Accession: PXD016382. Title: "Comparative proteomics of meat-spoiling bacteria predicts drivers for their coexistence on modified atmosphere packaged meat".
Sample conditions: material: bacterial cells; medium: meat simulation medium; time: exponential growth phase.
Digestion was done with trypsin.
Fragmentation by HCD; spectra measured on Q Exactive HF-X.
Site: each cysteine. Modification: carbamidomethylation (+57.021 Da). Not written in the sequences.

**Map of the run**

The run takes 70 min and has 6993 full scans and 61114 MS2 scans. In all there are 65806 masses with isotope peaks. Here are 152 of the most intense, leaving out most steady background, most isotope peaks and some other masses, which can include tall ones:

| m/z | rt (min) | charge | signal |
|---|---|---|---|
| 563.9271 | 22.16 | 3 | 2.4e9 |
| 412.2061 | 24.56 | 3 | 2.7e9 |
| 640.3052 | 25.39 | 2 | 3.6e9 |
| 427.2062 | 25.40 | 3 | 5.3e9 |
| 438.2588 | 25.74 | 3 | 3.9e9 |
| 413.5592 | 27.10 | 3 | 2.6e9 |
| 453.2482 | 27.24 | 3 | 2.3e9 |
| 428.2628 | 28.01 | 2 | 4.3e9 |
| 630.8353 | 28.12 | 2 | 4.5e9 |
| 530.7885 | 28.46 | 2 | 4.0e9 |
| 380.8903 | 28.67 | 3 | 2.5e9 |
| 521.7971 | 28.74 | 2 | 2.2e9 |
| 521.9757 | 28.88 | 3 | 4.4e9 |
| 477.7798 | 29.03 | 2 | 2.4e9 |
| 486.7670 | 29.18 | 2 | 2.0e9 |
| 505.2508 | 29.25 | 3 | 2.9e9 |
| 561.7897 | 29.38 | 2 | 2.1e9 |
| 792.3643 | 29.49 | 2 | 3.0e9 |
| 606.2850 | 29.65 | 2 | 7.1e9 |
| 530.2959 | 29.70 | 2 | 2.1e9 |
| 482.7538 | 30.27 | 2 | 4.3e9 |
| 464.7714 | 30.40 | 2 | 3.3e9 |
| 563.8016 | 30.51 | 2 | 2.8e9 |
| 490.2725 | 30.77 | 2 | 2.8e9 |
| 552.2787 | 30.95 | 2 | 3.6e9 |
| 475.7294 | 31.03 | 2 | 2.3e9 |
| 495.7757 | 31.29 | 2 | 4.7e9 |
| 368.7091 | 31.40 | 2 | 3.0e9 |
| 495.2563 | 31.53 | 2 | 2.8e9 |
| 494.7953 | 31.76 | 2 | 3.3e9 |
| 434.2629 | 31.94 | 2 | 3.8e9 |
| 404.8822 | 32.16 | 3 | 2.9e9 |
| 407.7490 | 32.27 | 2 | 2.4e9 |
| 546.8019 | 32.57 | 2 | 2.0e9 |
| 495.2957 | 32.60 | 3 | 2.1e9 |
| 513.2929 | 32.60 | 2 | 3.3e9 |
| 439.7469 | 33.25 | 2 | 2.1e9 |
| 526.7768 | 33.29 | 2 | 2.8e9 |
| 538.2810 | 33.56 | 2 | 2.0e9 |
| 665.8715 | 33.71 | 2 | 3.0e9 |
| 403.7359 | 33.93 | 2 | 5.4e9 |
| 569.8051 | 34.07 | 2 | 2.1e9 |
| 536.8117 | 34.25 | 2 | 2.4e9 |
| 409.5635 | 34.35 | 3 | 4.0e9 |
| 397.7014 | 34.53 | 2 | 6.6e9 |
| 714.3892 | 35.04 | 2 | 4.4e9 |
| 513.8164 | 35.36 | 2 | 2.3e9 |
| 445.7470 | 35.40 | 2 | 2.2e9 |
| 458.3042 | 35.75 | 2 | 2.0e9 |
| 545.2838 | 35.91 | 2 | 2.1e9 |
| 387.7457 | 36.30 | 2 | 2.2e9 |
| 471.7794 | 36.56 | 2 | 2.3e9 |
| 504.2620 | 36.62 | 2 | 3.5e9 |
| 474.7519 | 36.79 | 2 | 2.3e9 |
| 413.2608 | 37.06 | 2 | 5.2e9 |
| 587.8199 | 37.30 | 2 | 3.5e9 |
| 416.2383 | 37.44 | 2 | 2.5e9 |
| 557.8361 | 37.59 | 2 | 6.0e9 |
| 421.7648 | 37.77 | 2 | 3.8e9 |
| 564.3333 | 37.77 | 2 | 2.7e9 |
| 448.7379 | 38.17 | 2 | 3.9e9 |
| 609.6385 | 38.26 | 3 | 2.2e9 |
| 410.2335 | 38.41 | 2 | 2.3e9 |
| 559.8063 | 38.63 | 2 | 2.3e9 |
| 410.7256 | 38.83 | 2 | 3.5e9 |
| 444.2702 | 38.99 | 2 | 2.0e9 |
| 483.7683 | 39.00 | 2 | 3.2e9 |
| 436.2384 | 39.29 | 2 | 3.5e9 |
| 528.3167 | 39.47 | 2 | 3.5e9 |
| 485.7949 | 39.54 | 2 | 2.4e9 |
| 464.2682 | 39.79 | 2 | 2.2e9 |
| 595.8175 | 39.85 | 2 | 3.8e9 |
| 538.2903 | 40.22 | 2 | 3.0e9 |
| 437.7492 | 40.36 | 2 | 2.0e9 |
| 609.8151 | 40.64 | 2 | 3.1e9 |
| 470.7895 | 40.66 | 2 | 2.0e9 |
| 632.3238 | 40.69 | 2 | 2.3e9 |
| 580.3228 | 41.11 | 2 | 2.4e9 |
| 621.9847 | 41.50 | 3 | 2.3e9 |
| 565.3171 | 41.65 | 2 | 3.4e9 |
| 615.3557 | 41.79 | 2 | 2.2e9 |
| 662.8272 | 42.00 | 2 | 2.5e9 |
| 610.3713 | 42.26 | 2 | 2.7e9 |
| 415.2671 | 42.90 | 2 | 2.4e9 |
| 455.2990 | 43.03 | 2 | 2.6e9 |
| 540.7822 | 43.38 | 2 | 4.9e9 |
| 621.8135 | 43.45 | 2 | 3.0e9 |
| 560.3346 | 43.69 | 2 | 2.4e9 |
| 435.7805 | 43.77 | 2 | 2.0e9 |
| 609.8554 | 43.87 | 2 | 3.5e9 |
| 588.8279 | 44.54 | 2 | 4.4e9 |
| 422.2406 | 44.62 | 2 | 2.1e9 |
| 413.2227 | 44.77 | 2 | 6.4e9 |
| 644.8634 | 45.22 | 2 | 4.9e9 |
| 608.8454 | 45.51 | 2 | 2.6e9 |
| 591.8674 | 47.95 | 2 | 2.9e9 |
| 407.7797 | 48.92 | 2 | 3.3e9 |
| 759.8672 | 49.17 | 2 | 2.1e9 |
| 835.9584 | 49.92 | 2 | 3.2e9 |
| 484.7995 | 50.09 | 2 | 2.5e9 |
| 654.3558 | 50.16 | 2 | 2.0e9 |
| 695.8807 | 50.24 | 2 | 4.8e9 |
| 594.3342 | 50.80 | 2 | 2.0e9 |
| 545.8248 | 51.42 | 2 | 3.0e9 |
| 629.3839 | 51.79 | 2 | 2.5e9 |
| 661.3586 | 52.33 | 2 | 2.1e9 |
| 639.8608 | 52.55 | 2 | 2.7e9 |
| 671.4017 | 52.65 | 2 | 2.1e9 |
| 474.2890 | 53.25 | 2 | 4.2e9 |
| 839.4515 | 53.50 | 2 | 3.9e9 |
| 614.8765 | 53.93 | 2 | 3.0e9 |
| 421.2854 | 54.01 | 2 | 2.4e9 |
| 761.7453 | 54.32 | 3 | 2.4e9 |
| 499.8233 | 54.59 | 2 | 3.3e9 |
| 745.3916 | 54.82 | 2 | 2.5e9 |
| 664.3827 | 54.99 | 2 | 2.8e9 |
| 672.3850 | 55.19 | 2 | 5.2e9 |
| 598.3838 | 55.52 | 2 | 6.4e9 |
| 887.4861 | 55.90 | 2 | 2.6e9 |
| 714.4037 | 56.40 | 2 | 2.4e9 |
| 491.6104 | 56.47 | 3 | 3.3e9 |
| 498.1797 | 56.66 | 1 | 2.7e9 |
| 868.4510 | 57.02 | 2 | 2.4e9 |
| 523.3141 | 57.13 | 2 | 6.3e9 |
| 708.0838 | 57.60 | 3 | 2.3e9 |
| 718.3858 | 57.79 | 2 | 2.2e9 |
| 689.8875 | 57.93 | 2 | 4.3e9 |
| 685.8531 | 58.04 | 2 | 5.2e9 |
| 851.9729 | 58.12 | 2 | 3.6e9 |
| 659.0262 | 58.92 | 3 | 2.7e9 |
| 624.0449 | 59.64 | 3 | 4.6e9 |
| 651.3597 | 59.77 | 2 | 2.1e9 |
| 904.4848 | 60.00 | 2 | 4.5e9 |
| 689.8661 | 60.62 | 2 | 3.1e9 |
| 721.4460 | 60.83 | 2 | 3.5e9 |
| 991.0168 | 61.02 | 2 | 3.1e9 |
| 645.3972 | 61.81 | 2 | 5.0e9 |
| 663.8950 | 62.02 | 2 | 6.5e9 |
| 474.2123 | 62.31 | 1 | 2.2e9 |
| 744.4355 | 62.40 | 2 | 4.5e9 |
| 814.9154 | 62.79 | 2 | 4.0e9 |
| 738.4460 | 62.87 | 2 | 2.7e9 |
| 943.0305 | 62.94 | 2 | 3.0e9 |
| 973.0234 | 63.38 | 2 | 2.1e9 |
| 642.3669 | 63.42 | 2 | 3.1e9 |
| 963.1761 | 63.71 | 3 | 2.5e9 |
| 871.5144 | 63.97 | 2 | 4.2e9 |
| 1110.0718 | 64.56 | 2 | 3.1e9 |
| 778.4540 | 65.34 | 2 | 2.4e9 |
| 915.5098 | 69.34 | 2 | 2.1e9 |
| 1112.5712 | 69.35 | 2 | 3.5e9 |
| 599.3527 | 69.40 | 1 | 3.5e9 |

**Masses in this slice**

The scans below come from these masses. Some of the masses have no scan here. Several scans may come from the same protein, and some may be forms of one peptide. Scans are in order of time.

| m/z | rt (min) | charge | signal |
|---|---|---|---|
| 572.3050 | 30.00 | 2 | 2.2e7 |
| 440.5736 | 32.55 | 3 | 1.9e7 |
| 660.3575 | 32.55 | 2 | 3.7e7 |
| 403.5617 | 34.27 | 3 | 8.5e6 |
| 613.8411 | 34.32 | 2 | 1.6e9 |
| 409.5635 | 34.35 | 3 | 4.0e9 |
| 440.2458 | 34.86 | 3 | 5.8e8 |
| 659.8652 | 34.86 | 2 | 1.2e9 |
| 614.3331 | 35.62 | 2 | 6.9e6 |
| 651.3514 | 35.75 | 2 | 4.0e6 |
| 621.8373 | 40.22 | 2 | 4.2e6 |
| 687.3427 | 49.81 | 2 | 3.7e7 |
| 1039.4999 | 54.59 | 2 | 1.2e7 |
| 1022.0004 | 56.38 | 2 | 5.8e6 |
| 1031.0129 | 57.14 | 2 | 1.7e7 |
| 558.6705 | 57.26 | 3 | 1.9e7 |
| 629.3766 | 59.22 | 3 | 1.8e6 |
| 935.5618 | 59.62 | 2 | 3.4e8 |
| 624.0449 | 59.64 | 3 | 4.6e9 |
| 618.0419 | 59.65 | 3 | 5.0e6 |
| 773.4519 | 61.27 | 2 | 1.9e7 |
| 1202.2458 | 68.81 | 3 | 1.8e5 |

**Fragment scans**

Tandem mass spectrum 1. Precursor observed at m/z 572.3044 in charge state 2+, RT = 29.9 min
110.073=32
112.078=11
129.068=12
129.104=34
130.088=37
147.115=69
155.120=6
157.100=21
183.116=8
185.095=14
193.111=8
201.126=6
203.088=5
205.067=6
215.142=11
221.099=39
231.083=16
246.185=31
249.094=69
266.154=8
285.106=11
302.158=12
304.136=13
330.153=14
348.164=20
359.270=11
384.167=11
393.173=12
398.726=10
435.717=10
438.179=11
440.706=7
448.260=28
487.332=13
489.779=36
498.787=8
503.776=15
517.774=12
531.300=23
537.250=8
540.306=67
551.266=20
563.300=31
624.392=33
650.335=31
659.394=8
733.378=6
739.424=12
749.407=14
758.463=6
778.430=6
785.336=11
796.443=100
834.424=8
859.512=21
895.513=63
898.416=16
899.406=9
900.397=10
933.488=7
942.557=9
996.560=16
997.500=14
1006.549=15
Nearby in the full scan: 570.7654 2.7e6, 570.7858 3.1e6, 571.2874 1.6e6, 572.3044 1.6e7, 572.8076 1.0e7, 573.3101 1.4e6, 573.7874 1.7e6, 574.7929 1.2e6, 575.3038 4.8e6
Assigned peaks: 796.443 = y7 | 249.094 = b2 | 147.115 = y1 | 540.306 = parent-CH4SO 2+ | 895.513 = y8 | 221.099 = a2 | 130.088 = y1-NH3 | 489.779 = y9-H2O 2+ | 129.104 = y1-H2O | 624.392 = y5 | 110.073 = Imm-H | 246.185 = y2 | 563.300 = parent-H2O 2+ | 448.260 = y8 2+ | 157.100 = int. VG | 348.164 = b3 | 231.083 = b2-H2O | 996.560 = y9 | 898.416 = b8 | 185.095 = b2-CH4SO | 330.153 = b3-H2O | 997.500 = b9 | 487.332 = y4 | 739.424 = y6 | 393.173 = b7 2+ | 785.336 = b7 | 438.179 = int. GDHQ | 359.270 = y3 | 384.167 = b7-H2O 2+ | 398.726 = y7 2+ | 498.787 = y9 2+ | 183.116 = int. TV-H2O | 834.424 = b8-CH4SO | 440.706 = b8-H2O 2+ | 933.488 = b9-CH4SO | 201.126 = int. TV | 778.430 = y7-H2O
Matches:
1. M[Oxidation]TVGDHQLVK [99%]

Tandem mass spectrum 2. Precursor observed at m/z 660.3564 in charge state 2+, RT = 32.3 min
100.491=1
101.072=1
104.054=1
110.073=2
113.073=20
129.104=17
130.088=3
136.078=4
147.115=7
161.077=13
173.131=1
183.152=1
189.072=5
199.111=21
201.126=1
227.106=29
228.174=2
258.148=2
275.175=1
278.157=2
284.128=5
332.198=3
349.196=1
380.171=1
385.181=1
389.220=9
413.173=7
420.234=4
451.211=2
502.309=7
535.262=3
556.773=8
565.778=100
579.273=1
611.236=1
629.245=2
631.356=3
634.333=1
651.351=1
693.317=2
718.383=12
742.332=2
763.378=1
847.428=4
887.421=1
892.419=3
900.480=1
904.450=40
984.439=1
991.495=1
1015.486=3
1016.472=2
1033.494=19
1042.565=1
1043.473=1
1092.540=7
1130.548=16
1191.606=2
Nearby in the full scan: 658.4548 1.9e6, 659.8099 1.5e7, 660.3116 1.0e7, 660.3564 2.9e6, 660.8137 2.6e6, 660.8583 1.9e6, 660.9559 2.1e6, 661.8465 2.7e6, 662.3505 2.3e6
Assigned peaks: 129.104 = y1-H2O | 147.115 = y1 | 1092.540 = y10 | 420.234 = y4 | 130.088 = y1-NH3 | 535.262 = y5 | 892.419 = y8 | 1191.606 = y11 | 228.174 = b2 | 278.157 = y2 | 991.495 = y9 | 634.333 = y6 | 349.196 = y3 | 651.351 = parent-H2O 2+ | 104.054 = Imm-M | 900.480 = b8 | 763.378 = y7 | 1042.565 = b10
Matches:
1. KVTVEEVN[Deamidated]AAMK [90%]

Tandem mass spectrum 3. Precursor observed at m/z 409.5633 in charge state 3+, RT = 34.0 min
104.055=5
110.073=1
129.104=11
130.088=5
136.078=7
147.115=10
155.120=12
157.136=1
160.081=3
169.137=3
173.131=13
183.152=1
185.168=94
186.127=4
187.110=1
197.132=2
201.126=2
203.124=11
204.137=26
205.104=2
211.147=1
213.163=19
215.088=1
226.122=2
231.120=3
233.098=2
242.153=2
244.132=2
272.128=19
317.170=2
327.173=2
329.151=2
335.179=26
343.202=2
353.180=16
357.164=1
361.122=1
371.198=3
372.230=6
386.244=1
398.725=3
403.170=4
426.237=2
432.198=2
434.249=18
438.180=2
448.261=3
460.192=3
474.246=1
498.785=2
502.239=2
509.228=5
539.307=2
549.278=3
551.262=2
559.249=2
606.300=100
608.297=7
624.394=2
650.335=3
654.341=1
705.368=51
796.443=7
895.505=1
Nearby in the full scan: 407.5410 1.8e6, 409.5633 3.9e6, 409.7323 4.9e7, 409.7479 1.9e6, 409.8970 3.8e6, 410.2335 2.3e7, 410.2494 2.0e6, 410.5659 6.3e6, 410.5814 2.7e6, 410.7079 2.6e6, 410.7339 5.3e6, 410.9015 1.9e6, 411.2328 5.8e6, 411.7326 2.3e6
Against scan 1, the neutral mass is about 83.07 Da heavier. The peaks in common include scan 1's y1, y5, y7, y7 2+, y8, y8 2+ and y9 2+.
Assigned peaks: 203.124 = a2 | 129.104 = y1-H2O | 147.115 = y1 | 796.443 = y7 | 130.088 = y1-NH3 | 104.055 = Imm-M | 231.120 = b2 | 398.725 = y7 2+ | 448.261 = y8 2+ | 498.785 = y9 2+ | 624.394 = y5 | 895.505 = y8 | 110.073 = Imm-H
Matches:
1. VMTVGDHQLVK [90%]
Likely co-fragmented peptide: IVGDVMGK [z=2] - 204.137 = y2 | 213.163 = b2 | 335.179 = y3 | 434.249 = y4 | 549.278 = y5 | 606.300 = y6 | 705.368 = y7

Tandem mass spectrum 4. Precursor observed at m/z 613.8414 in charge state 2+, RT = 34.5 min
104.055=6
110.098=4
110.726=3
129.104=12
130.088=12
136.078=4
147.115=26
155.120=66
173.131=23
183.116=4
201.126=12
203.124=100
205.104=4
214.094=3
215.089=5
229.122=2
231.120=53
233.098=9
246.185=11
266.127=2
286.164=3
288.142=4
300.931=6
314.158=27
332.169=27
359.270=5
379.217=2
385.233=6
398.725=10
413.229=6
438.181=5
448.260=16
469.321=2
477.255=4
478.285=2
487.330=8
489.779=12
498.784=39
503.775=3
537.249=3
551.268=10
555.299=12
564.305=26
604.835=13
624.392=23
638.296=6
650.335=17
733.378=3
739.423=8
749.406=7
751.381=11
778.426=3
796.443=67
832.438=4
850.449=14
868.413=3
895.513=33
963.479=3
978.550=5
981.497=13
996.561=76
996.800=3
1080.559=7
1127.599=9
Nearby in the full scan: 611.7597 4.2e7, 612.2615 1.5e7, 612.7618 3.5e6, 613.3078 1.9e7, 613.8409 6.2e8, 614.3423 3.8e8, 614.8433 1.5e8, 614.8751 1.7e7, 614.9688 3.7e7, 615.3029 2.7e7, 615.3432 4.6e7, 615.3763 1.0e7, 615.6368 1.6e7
The same neutral mass as scan 3, in a different charge state and at about the same time. The peaks in common include scan 3's b2, y1, y5, y7, y7 2+, y8, y8 2+ and y9 2+.
Assigned peaks: 203.124 = a2 | 996.561 = y9 | 796.443 = y7 | 231.120 = b2 | 498.784 = y9 2+ | 895.513 = y8 | 332.169 = b3 | 314.158 = b3-H2O | 564.305 = y10 2+ | 147.115 = y1 | 624.392 = y5 | 173.131 = int. TV-CO | 448.260 = y8 2+ | 604.835 = parent-H2O 2+ | 981.497 = b9 | 555.299 = y10-H2O 2+ | 130.088 = y1-NH3 | 489.779 = y9-H2O 2+ | 201.126 = int. TV | 129.104 = y1-H2O | 246.185 = y2 | 398.725 = y7 2+ | 1127.599 = y10 | 233.098 = int. MT | 739.423 = y6 | 487.330 = y4 | 1080.559 = b10 | 104.055 = Imm-M | 413.229 = b4-H2O | 215.089 = int. MT-H2O | 359.270 = y3 | 438.181 = int. GDHQ | 978.550 = y9-H2O | 205.104 = int. MT-CO | 183.116 = int. TV-H2O | 868.413 = b8 | 778.426 = y7-H2O | 963.479 = b9-H2O | 478.285 = int. HQLV | 379.217 = int. HQL | 266.127 = int. HQ | 469.321 = y4-H2O
Matches:
1. VMTVGDHQLVK [99%]

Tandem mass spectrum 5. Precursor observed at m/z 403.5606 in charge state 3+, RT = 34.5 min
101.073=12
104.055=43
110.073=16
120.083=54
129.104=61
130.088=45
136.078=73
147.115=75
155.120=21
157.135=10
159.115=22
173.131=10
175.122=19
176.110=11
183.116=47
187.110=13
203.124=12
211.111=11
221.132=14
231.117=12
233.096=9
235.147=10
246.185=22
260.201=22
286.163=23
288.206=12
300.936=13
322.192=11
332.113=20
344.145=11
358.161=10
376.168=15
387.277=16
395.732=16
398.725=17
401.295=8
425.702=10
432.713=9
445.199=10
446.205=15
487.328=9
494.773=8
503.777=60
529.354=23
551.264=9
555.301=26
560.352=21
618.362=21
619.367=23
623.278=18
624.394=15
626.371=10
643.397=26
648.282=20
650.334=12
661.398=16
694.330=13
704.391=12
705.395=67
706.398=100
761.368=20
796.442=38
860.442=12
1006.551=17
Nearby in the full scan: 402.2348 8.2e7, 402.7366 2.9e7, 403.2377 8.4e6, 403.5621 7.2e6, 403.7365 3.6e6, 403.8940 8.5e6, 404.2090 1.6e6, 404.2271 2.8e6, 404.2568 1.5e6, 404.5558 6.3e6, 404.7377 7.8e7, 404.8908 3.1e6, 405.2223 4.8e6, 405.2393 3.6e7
Against scan 3, this peptide measures about 18.01 Da lighter. Shared peaks include scan 3's b2, y1, y5, y7 and y7 2+.
Assigned peaks: 147.115 = y1 | 129.104 = y1-H2O | 130.088 = y1-NH3 | 104.055 = Imm-M | 796.442 = y7 | 555.301 = y10 2+ | 286.163 = a3 | 246.185 = y2 | 398.725 = y7 2+ | 110.073 = Imm-H | 624.394 = y5 | 101.073 = Imm-Q | 203.124 = a2 | 231.117 = b2 | 425.702 = b8 2+ | 487.328 = y4
Matches:
1. VMT[Dehydrated]VGDHQLVK [90%]

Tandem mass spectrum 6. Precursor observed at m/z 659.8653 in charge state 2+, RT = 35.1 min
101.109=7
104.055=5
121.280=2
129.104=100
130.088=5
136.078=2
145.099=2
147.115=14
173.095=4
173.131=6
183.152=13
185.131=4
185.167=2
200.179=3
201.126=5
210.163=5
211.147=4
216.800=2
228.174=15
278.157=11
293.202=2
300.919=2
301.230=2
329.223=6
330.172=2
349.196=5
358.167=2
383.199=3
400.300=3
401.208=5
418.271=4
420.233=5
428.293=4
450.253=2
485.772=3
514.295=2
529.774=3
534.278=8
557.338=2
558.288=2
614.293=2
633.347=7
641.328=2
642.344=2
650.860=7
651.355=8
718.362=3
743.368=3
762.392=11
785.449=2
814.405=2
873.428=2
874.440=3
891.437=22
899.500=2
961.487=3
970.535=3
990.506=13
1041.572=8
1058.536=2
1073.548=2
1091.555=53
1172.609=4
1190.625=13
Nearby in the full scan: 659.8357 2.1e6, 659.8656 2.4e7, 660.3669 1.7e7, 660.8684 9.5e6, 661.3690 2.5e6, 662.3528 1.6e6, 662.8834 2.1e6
Relative to scan 2, this peptide measures about 0.98 Da lighter. Recurring here: scan 2's b2, y1, y2, y3 and y4. Shifted by that mass: scan 2's b8 to 899.500, b10 to 1041.572, y5 to 534.278, y6 to 633.347, y7 to 762.392.
Assigned peaks: 129.104 = y1-H2O | 1091.555 = y10 | 891.437 = y8 | 228.174 = b2 | 147.115 = y1 | 1190.625 = y11 | 990.506 = y9 | 762.392 = y7 | 278.157 = y2 | 534.278 = y5 | 651.355 = parent-NH3 2+ | 1041.572 = b10 | 633.347 = y6 | 650.860 = parent-H2O 2+ | 101.109 = a1 | 173.131 = int. VT-CO | 329.223 = b3 | 349.196 = y3 | 210.163 = b2-H2O | 130.088 = y1-NH3 | 104.055 = Imm-M | 420.233 = y4 | 201.126 = int. VT | 211.147 = b2-NH3 | 428.293 = b4 | 1172.609 = b11 | 485.772 = b9 2+ | 200.179 = a2 | 400.300 = a4 | 970.535 = b9 | 899.500 = b8 | 330.172 = int. TVE | 450.253 = b8 2+ | 1073.548 = y10-H2O | 873.428 = y8-H2O | 358.167 = int. VEE | 785.449 = b7 | 557.338 = b5 | 301.230 = a3
Matches:
1. KVTVEEVNAAMK [99%]

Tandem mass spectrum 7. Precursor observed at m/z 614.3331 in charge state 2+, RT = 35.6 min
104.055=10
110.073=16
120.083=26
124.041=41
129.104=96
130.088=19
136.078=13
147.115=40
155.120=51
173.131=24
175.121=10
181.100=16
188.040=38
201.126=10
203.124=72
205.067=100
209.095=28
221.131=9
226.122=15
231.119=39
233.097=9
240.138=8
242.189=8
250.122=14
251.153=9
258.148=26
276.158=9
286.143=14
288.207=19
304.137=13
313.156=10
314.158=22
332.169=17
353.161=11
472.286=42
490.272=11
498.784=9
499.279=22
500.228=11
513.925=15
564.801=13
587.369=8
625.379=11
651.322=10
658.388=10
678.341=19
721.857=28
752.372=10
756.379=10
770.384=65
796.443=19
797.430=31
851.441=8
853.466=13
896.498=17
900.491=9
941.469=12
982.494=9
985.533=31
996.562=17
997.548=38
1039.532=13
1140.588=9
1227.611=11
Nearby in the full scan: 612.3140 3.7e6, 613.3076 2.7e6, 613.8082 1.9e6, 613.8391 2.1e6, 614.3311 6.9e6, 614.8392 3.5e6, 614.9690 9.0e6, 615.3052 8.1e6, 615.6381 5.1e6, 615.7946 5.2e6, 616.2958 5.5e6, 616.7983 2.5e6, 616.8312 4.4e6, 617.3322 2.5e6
Relative to scan 4, the neutral mass is about 0.98 Da heavier. Recurring here: scan 4's b2, b3 and y1. Moved by the same mass: scan 4's b9 to 982.494, y5 to 625.379, y7 to 797.430, y8 to 896.498, y9 to 997.548.
Assigned peaks: 129.104 = y1-H2O | 203.124 = a2 | 147.115 = y1 | 231.119 = b2 | 997.548 = y9 | 797.430 = y7 | 258.148 = int. TVG | 499.279 = y9 2+ | 314.158 = b3-H2O | 130.088 = y1-NH3 | 332.169 = b3 | 896.498 = y8 | 110.073 = Imm-H | 564.801 = y10 2+ | 490.272 = y9-H2O 2+ | 625.379 = y5 | 104.055 = Imm-M | 982.494 = b9 | 240.138 = int. TVG-H2O
Matches:
1. VMTVGDHQ[Deamidated]LVK [95%]

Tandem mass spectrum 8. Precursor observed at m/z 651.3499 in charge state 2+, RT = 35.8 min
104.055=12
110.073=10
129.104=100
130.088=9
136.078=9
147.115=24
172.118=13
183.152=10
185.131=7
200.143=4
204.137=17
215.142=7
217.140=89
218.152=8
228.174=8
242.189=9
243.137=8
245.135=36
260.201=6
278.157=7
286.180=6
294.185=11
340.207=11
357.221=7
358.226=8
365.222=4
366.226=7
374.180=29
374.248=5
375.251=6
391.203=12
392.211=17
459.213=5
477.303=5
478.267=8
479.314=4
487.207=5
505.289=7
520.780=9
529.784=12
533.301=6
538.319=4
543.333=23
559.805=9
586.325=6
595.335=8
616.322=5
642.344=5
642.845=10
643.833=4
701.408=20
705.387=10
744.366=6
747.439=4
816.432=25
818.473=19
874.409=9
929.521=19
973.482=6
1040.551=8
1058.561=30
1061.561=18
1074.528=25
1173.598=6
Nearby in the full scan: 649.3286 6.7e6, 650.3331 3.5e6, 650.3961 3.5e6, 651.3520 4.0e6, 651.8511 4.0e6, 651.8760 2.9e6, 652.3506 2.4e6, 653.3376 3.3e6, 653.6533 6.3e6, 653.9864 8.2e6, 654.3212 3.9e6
Assigned peaks: 129.104 = y1-H2O | 1074.528 = y10 | 147.115 = y1 | 104.055 = Imm-M | 130.088 = y1-NH3 | 874.409 = y8 | 228.174 = b2 | 278.157 = y2 | 973.482 = y9 | 1173.598 = y11 | 616.322 = y6 | 642.344 = parent-H2O 2+
Matches:
1. KVTVEEVN[Ammonia-loss]AAMK [35%]
2. other [65%]

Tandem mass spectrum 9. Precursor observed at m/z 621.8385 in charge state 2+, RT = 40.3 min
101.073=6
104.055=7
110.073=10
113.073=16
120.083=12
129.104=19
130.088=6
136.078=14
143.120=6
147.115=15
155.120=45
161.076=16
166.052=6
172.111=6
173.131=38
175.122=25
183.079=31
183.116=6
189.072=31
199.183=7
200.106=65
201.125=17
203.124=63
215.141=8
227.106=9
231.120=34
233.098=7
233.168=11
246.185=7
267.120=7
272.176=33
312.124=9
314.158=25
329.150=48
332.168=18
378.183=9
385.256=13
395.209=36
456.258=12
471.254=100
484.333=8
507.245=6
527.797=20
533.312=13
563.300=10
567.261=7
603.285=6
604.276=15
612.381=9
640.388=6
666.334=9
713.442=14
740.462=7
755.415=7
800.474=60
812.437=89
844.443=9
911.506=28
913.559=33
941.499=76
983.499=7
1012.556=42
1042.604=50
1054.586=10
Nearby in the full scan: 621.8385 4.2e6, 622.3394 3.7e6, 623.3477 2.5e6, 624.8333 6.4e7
Against scan 4, this peptide measures about 15.99 Da heavier. Recurring here: scan 4's b2, b3, y1 and y2. Moved by the same mass, divided by the ion's charge: scan 4's y5 to 640.388, y6 to 755.415, y7 to 812.437, y8 to 911.506, y8 2+ to 456.258.
Assigned peaks: 812.437 = y7 | 203.124 = a2 | 1012.556 = y9 | 395.209 = int. H[Oxidation]QL | 231.120 = b2 | 911.506 = y8 | 314.158 = b3-H2O | 129.104 = y1-H2O | 332.168 = b3 | 147.115 = y1 | 456.258 = y8 2+ | 110.073 = Imm-H | 563.300 = y10-H2O 2+ | 755.415 = y6 | 104.055 = Imm-M | 246.185 = y2 | 130.088 = y1-NH3 | 101.073 = Imm-Q | 603.285 = b6 | 640.388 = y5
Matches:
1. VMTVGDH[Oxidation]QLVK [70%]
2. other [30%]

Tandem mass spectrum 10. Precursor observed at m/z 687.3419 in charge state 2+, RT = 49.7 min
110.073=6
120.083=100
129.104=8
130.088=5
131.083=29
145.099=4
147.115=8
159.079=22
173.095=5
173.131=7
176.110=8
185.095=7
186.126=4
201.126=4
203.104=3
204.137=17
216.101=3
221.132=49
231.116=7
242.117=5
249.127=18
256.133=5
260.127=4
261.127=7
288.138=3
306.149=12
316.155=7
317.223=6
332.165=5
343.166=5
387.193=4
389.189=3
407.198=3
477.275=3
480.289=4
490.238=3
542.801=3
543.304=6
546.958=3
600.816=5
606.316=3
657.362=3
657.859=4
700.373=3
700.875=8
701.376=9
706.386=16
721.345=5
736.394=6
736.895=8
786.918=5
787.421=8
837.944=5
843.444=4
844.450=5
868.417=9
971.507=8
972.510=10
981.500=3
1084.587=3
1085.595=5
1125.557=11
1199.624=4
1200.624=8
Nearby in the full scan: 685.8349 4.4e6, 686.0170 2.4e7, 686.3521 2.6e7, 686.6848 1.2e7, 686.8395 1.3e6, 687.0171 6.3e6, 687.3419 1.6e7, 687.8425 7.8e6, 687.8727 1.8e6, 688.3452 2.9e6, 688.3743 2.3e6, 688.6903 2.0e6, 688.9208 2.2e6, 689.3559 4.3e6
Assigned peaks: 120.083 = Imm-F | 221.132 = a2 | 249.127 = b2 | 306.149 = b3 | 1125.557 = y10 | 868.417 = y7 | 147.115 = y1 | 129.104 = y1-H2O | 231.116 = b2-H2O | 173.131 = int. SL-CO | 130.088 = y1-NH3 | 721.345 = y6 | 201.126 = int. SL | 477.275 = y4 | 981.500 = y8 | 288.138 = b3-H2O | 606.316 = y5
Matches:
1. TFGSLFDETQTK [99%]

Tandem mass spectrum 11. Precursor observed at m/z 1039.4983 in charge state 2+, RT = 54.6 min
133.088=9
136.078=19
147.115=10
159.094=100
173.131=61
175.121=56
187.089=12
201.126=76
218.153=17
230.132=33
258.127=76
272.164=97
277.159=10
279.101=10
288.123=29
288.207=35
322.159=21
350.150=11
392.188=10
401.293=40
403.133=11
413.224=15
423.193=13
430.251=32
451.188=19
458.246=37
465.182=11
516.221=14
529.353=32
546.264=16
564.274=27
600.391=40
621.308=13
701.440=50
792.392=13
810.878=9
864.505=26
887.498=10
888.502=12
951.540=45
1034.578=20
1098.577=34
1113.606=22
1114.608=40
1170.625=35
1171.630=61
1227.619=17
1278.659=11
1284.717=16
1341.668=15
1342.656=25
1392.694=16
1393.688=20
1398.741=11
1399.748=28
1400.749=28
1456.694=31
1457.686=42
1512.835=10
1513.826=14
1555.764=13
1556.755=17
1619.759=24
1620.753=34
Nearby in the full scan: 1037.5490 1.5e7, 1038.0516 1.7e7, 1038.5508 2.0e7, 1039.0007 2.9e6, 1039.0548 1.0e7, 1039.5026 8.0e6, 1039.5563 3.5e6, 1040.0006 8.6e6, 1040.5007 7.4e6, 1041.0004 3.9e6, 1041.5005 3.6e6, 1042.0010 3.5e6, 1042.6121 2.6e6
Assigned peaks: 159.094 = Imm-W | 272.164 = b3 | 201.126 = b2 | 258.127 = int. AW | 173.131 = a2 | 175.121 = y1 | 701.440 = y6 | 951.540 = y8 | 1457.686 = y12 | 401.293 = y3 | 600.391 = y5 | 458.246 = b4 | 288.207 = y2 | 1620.753 = y13 | 1098.577 = y9 | 230.132 = int. AW-CO | 430.251 = a4 | 529.353 = y4 | 864.505 = y7 | 1342.656 = y11 | 1393.688 = y12-CH4SO | 1034.578 = y9-CH4SO | 136.078 = Imm-Y | 1227.619 = y10 | 423.193 = int. SYTA | 621.308 = b5 | 465.182 = int. WYD | 279.101 = int. YD | 810.878 = y13 2+
Matches:
1. TVAWYDN[Deamidated]EM[Oxidation]SYTAQLIR [80%]
2. TVAWYDNEM[Oxidation]SYTAQLIR via the M+1 peak [15%]
Either deamidation, or the instrument picked a heavier isotope.

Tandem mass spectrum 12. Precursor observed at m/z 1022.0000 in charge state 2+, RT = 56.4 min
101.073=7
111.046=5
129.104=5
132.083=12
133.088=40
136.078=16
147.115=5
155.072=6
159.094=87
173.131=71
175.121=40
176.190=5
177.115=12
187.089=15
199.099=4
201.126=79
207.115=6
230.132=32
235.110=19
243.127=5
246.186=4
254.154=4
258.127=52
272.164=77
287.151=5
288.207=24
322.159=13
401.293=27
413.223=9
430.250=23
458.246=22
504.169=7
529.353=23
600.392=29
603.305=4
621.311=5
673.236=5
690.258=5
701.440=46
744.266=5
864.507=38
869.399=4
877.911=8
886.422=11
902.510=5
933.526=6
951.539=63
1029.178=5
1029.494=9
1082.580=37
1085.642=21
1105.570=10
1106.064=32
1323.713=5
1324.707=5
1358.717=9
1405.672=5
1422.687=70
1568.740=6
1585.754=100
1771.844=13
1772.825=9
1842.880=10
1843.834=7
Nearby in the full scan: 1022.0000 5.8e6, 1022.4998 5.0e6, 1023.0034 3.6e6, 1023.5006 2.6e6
Assigned peaks: 1585.754 = y13 | 159.094 = Imm-W | 201.126 = b2 | 272.164 = b3 | 173.131 = a2 | 1422.687 = y12 | 951.539 = y8 | 258.127 = int. AW | 701.440 = y6 | 175.121 = y1 | 864.507 = y7 | 1082.580 = y9 | 230.132 = int. AW-CO | 600.392 = y5 | 401.293 = y3 | 288.207 = y2 | 430.250 = a4 | 529.353 = y4 | 458.246 = b4 | 136.078 = Imm-Y | 1771.844 = y14 | 886.422 = y14 2+ | 1842.880 = y15 | 877.911 = y14-NH3 2+ | 101.073 = Imm-Q | 1568.740 = y13-NH3 | 933.526 = y8-H2O | 621.311 = b5 | 1405.672 = y12-NH3 | 603.305 = b5-H2O | 254.154 = b3-H2O
Matches:
1. TVAWYD[Dehydrated]NEMSYTAQLIR [60%]
2. TVAWYDNE[Dehydrated]MSYTAQLIR [30%]
Localization is not certain.

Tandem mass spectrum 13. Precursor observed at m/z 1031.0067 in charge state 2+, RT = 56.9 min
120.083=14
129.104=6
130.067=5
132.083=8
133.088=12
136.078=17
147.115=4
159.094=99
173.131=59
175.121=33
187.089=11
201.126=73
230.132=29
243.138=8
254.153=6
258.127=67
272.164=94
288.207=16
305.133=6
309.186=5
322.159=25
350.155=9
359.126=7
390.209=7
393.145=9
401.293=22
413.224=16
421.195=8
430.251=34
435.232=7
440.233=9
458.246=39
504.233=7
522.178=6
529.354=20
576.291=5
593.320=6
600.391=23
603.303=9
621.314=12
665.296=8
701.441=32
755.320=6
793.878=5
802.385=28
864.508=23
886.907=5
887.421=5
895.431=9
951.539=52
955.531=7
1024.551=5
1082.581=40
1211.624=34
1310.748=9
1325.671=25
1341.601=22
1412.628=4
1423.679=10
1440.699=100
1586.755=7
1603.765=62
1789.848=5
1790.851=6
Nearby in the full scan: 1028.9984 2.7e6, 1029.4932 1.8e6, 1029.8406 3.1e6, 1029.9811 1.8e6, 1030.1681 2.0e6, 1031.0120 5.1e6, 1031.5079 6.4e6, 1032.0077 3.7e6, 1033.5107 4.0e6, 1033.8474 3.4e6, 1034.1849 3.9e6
Assigned peaks: 1440.699 = y12 | 159.094 = Imm-W | 272.164 = b3 | 201.126 = b2 | 258.127 = int. AW | 1603.765 = y13 | 173.131 = a2 | 951.539 = y8 | 1082.581 = y9 | 458.246 = b4 | 430.251 = a4 | 1211.624 = y10 | 175.121 = y1 | 701.441 = y6 | 230.132 = int. AW-CO | 802.385 = y13 2+ | 1325.671 = y11 | 322.159 = int. WY-CO | 864.508 = y7 | 600.391 = y5 | 401.293 = y3 | 529.354 = y4 | 136.078 = Imm-Y | 288.207 = y2 | 621.314 = b5 | 1423.679 = y12-NH3 | 350.155 = int. WY | 603.303 = b5-H2O | 895.431 = y14 2+ | 440.233 = b4-H2O | 393.145 = int. YDN | 421.195 = int. AWY | 359.126 = int. DNE | 254.153 = b3-H2O | 1790.851 = y14 iso1 | 593.320 = a5 | 793.878 = y13-NH3 2+ | 886.907 = y14-NH3 2+ | 1789.848 = y14
Matches:
1. TVAWYDNEMSYTAQLIR [99%]

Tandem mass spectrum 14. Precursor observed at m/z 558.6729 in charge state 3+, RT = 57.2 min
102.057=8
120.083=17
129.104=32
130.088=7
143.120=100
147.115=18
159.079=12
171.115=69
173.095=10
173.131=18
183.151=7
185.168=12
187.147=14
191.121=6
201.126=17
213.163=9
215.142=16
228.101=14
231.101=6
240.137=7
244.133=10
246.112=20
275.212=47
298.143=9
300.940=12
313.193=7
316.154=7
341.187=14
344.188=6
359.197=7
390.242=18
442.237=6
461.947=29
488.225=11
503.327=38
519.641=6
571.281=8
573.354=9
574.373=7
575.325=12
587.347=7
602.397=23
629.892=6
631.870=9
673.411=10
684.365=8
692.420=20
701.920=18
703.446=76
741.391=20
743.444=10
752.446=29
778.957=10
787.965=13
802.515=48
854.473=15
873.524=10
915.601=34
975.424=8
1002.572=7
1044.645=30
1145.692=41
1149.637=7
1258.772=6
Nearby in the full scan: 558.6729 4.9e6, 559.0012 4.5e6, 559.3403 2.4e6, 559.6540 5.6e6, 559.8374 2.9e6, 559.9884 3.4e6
Assigned peaks: 143.120 = a2 | 703.446 = y6 | 171.115 = b2 | 802.515 = y7 | 275.212 = y2 | 1145.692 = y10 | 503.327 = y4 | 915.601 = y8 | 129.104 = y1-H2O | 1044.645 = y9 | 752.446 = y14 2+ | 602.397 = y5 | 741.391 = b8-H2O | 246.112 = int. TGS | 390.242 = y3 | 173.131 = int. SL-CO | 701.920 = y13 2+ | 147.115 = y1 | 201.126 = int. SL | 215.142 = int. LT | 854.473 = b9-H2O | 187.147 = int. LT-CO | 228.101 = int. TGS-H2O | 787.965 = y15 2+ | 159.079 = int. TG | 185.168 = int. LV-CO | 173.095 = int. AT | 778.957 = y15-H2O 2+ | 673.411 = y12 2+ | 244.133 = int. DK | 743.444 = y14-H2O 2+ | 573.354 = y10 2+ | 213.163 = int. LV | 102.057 = Imm-E | 130.088 = y1-NH3 | 359.197 = int. TGSL | 231.101 = int. TE | 1258.772 = y11 | 344.188 = int. LTE | 629.892 = y11 2+
Matches:
1. VATGSLTELVTVLDKK [90%]

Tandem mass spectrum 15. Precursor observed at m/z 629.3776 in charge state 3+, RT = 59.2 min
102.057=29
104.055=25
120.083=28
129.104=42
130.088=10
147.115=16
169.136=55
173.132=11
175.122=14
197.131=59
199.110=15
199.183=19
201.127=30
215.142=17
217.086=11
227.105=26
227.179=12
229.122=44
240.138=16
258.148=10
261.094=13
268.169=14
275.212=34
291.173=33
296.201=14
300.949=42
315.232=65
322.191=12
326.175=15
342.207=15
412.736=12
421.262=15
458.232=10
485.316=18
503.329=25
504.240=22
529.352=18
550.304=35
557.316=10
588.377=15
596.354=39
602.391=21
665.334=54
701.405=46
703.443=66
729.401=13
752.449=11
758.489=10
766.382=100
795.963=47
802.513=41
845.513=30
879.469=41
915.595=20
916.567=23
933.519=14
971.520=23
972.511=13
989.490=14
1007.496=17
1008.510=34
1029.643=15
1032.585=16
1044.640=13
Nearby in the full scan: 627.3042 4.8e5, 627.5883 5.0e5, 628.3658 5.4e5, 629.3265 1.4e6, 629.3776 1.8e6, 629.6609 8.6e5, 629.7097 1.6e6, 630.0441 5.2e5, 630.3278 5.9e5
Assigned peaks: -
Matches: no confident match

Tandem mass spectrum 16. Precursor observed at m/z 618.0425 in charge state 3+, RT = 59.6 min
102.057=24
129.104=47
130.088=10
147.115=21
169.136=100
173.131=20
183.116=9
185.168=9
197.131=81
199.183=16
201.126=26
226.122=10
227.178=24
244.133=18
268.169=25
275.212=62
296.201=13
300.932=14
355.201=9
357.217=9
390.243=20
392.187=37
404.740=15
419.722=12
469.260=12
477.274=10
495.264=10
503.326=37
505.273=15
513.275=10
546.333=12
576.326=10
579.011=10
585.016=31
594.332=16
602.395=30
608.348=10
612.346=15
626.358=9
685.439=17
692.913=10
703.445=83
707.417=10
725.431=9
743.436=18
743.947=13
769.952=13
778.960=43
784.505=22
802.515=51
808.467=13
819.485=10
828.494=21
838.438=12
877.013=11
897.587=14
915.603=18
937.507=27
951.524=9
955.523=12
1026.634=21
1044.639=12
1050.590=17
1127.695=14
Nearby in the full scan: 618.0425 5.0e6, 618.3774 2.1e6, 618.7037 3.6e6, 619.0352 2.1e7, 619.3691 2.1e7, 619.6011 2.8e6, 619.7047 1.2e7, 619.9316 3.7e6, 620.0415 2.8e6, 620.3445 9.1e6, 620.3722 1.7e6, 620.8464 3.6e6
Assigned peaks: -
Matches: no confident match

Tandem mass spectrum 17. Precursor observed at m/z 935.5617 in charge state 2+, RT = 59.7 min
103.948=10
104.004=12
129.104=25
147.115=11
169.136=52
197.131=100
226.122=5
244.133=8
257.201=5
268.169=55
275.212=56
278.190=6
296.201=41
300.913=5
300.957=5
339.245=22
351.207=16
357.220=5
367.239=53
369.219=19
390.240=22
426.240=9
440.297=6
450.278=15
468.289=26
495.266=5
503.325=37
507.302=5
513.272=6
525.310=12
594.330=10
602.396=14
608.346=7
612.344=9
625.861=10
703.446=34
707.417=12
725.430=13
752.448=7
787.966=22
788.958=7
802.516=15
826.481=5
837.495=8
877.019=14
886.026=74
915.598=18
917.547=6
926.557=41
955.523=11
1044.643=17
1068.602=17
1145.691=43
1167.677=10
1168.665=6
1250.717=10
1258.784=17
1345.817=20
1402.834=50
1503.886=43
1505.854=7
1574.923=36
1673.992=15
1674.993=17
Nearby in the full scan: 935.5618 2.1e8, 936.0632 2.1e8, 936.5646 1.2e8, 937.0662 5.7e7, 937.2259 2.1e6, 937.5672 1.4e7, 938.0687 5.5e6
Compared with scan 14, the neutral mass is about 196.11 Da heavier. The peaks in common include that scan's y6, y7, y8, y9, y10, y11, y14 2+ and y15 2+.
Assigned peaks: 197.131 = b2 | 886.026 = y17 2+ | 275.212 = y2 | 268.169 = int. PVA | 367.239 = b4 | 169.136 = a2 | 1402.834 = y13 | 1503.886 = y14 | 1145.691 = y10 | 926.557 = parent-H2O 2+ | 296.201 = b3 | 503.325 = y4 | 1574.923 = y15 | 703.446 = y6 | 468.289 = b5 | 129.104 = y1-H2O | 787.966 = y15 2+ | 339.245 = a4 | 390.240 = y3 | 1345.817 = y12 | 369.219 = int. PVAT | 915.598 = y8 | 1068.602 = b11 | 1258.784 = y11 | 1044.643 = y9 | 1674.993 = y16 iso1 | 802.516 = y7 | 1673.992 = y16 | 450.278 = b5-H2O | 602.396 = y5 | 877.019 = y17-H2O 2+ | 725.430 = b8 | 707.417 = b8-H2O | 525.310 = b6 | 955.523 = b10 | 147.115 = y1 | 1167.677 = b12 | 1250.717 = b13-H2O | 594.330 = b7-H2O | 426.240 = int. PVATG | 612.344 = b7 | 244.133 = int. DK | 837.495 = y16 2+ | 752.448 = y14 2+ | 513.272 = int. PVATGS | 278.190 = b3-H2O | 826.481 = b9 | 257.201 = y2-H2O | 507.302 = b6-H2O | 357.220 = int. LDK
Matches:
1. VPVATGSLTELVTVLDKK [99%]

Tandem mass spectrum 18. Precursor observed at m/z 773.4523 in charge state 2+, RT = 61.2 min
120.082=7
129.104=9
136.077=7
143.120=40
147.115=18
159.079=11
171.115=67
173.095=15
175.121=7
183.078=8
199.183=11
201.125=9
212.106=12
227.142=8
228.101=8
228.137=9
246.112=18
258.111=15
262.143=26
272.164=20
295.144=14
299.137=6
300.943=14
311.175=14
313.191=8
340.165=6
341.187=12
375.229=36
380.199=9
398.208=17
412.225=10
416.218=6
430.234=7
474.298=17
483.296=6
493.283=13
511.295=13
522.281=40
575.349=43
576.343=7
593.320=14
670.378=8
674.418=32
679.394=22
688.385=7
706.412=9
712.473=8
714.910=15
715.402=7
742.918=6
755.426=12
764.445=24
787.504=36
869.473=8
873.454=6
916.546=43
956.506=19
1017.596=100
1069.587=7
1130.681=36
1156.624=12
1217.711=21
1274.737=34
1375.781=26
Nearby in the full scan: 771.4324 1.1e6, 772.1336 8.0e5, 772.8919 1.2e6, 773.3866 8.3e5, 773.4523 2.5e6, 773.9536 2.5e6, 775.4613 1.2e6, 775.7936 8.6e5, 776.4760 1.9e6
Relative to scan 14, this peptide measures about 128.11 Da lighter. Recurring here: that scan's b2 and y1. Moved by the same mass: that scan's y3 to 262.143 (y2 here), y4 to 375.229 (y3 here), y5 to 474.298 (y4 here), y6 to 575.349 (y5 here), y7 to 674.418 (y6 here).
Assigned peaks: 1017.596 = y9 | 171.115 = b2 | 916.546 = y8 | 575.349 = y5 | 143.120 = a2 | 375.229 = y3 | 787.504 = y7 | 1130.681 = y10 | 1274.737 = y12 | 674.418 = y6 | 262.143 = y2 | 1375.781 = y13 | 764.445 = parent-H2O 2+ | 679.394 = y13-H2O 2+ | 1217.711 = y11 | 272.164 = b3 | 147.115 = y1 | 246.112 = int. TGS | 398.208 = b5-H2O | 474.298 = y4 | 714.910 = y14-H2O 2+ | 173.095 = int. AT | 311.175 = b4-H2O | 511.295 = b6-H2O | 159.079 = int. TG | 201.125 = int. SL | 129.104 = y1-H2O | 228.101 = int. TGS-H2O | 715.402 = y14-NH3 2+ | 416.218 = b5
Matches:
1. VATGSLTELVTVLDK [99%]

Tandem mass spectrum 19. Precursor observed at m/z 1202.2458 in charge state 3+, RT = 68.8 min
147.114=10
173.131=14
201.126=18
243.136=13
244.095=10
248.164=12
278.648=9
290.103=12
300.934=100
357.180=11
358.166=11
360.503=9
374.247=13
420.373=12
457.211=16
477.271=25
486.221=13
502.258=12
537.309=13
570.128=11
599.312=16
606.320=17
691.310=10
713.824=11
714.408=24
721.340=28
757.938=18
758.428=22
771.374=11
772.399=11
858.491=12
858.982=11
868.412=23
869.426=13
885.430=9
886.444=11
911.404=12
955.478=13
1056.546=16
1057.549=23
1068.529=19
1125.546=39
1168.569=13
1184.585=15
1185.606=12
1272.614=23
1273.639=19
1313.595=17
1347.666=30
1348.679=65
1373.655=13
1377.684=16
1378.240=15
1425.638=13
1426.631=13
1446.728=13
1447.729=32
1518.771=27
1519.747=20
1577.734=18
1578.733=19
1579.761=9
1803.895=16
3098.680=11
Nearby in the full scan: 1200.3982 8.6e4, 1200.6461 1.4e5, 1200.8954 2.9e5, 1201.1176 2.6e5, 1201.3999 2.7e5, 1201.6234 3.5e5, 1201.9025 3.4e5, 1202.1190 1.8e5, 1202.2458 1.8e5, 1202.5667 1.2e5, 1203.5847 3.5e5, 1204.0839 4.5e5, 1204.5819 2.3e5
Assigned peaks: 1125.546 = y10 | 721.340 = y6 | 477.271 = y4 | 868.412 = y7 | 1272.614 = y11 | 1578.733 = y14 iso1 | 1068.529 = y9 | 1577.734 = y14 | 606.320 = y5 | 457.211 = b5 | 1425.638 = b14 | 1426.631 = b14 iso1 | 1373.655 = y12 | 248.164 = y2 | 911.404 = b9 | 290.103 = int. SSD | 886.444 = y16-H2O 2+ | 691.310 = b7 | 147.114 = y1
Matches:
1. AAANESFGYNTDAIVSSDIVGM[Oxidation]TFGSLFDETQTK via the M+2 peak [80%]
2. AAANESFGYN[Deamidated]TDAIVSSDIVGM[Oxidation]TFGSLFDETQTK via the M+1 peak [10%]
Either deamidation, or the instrument picked a heavier isotope.

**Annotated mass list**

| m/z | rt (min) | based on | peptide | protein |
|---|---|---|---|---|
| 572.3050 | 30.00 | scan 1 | M[Oxidation]TVGDHQLVK | gap |
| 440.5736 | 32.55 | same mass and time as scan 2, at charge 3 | KVTVEEVN[Deamidated]AAMK | gap |
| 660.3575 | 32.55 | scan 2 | KVTVEEVN[Deamidated]AAMK | gap |
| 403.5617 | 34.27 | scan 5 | VMT[Dehydrated]VGDHQLVK | gap |
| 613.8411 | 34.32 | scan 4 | VMTVGDHQLVK | gap |
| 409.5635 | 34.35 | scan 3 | VMTVGDHQLVK | gap |
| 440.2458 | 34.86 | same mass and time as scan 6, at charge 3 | KVTVEEVNAAMK | gap |
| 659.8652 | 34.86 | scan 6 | KVTVEEVNAAMK | gap |
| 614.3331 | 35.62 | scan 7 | VMTVGDHQ[Deamidated]LVK | gap |
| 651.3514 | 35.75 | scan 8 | KVTVEEVN[Ammonia-loss]AAMK (only a guess) | gap, if the peptide is right |
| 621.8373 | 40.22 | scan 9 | VMTVGDH[Oxidation]QLVK (uncertain) | gap, if the peptide is right |
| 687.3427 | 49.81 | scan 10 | TFGSLFDETQTK | gap |
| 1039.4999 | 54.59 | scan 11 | TVAWYDN[Deamidated]EM[Oxidation]SYTAQLIR (uncertain) | gap |
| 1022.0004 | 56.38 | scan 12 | TVAWYD[Dehydrated]NEMSYTAQLIR (site uncertain) | gap |
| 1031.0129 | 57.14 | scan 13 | TVAWYDNEMSYTAQLIR | gap |
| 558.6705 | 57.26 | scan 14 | VATGSLTELVTVLDKK | gap |
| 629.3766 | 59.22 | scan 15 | not assigned | - |
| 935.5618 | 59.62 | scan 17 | VPVATGSLTELVTVLDKK | gap |
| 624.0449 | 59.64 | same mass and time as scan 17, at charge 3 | VPVATGSLTELVTVLDKK | gap |
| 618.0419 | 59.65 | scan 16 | not assigned | - |
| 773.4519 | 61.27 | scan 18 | VATGSLTELVTVLDK | gap |
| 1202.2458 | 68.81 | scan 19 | AAANESFGYNTDAIVSSDIVGM[Oxidation]TFGSLFDETQTK via the M+2 peak (uncertain) | gap |

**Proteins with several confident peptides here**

- Scans 1, 2, 3, 4, 5, 6, 7, 10, 11, 12, 13, 14, 17, 18 and 19: 9 peptides of Glyceraldehyde-3-phosphate dehydrogenase (gap, A0A2R7ZY66). These scans cover residues 235-325 of its 334 residues. Scans 8 and 9 may belong here too.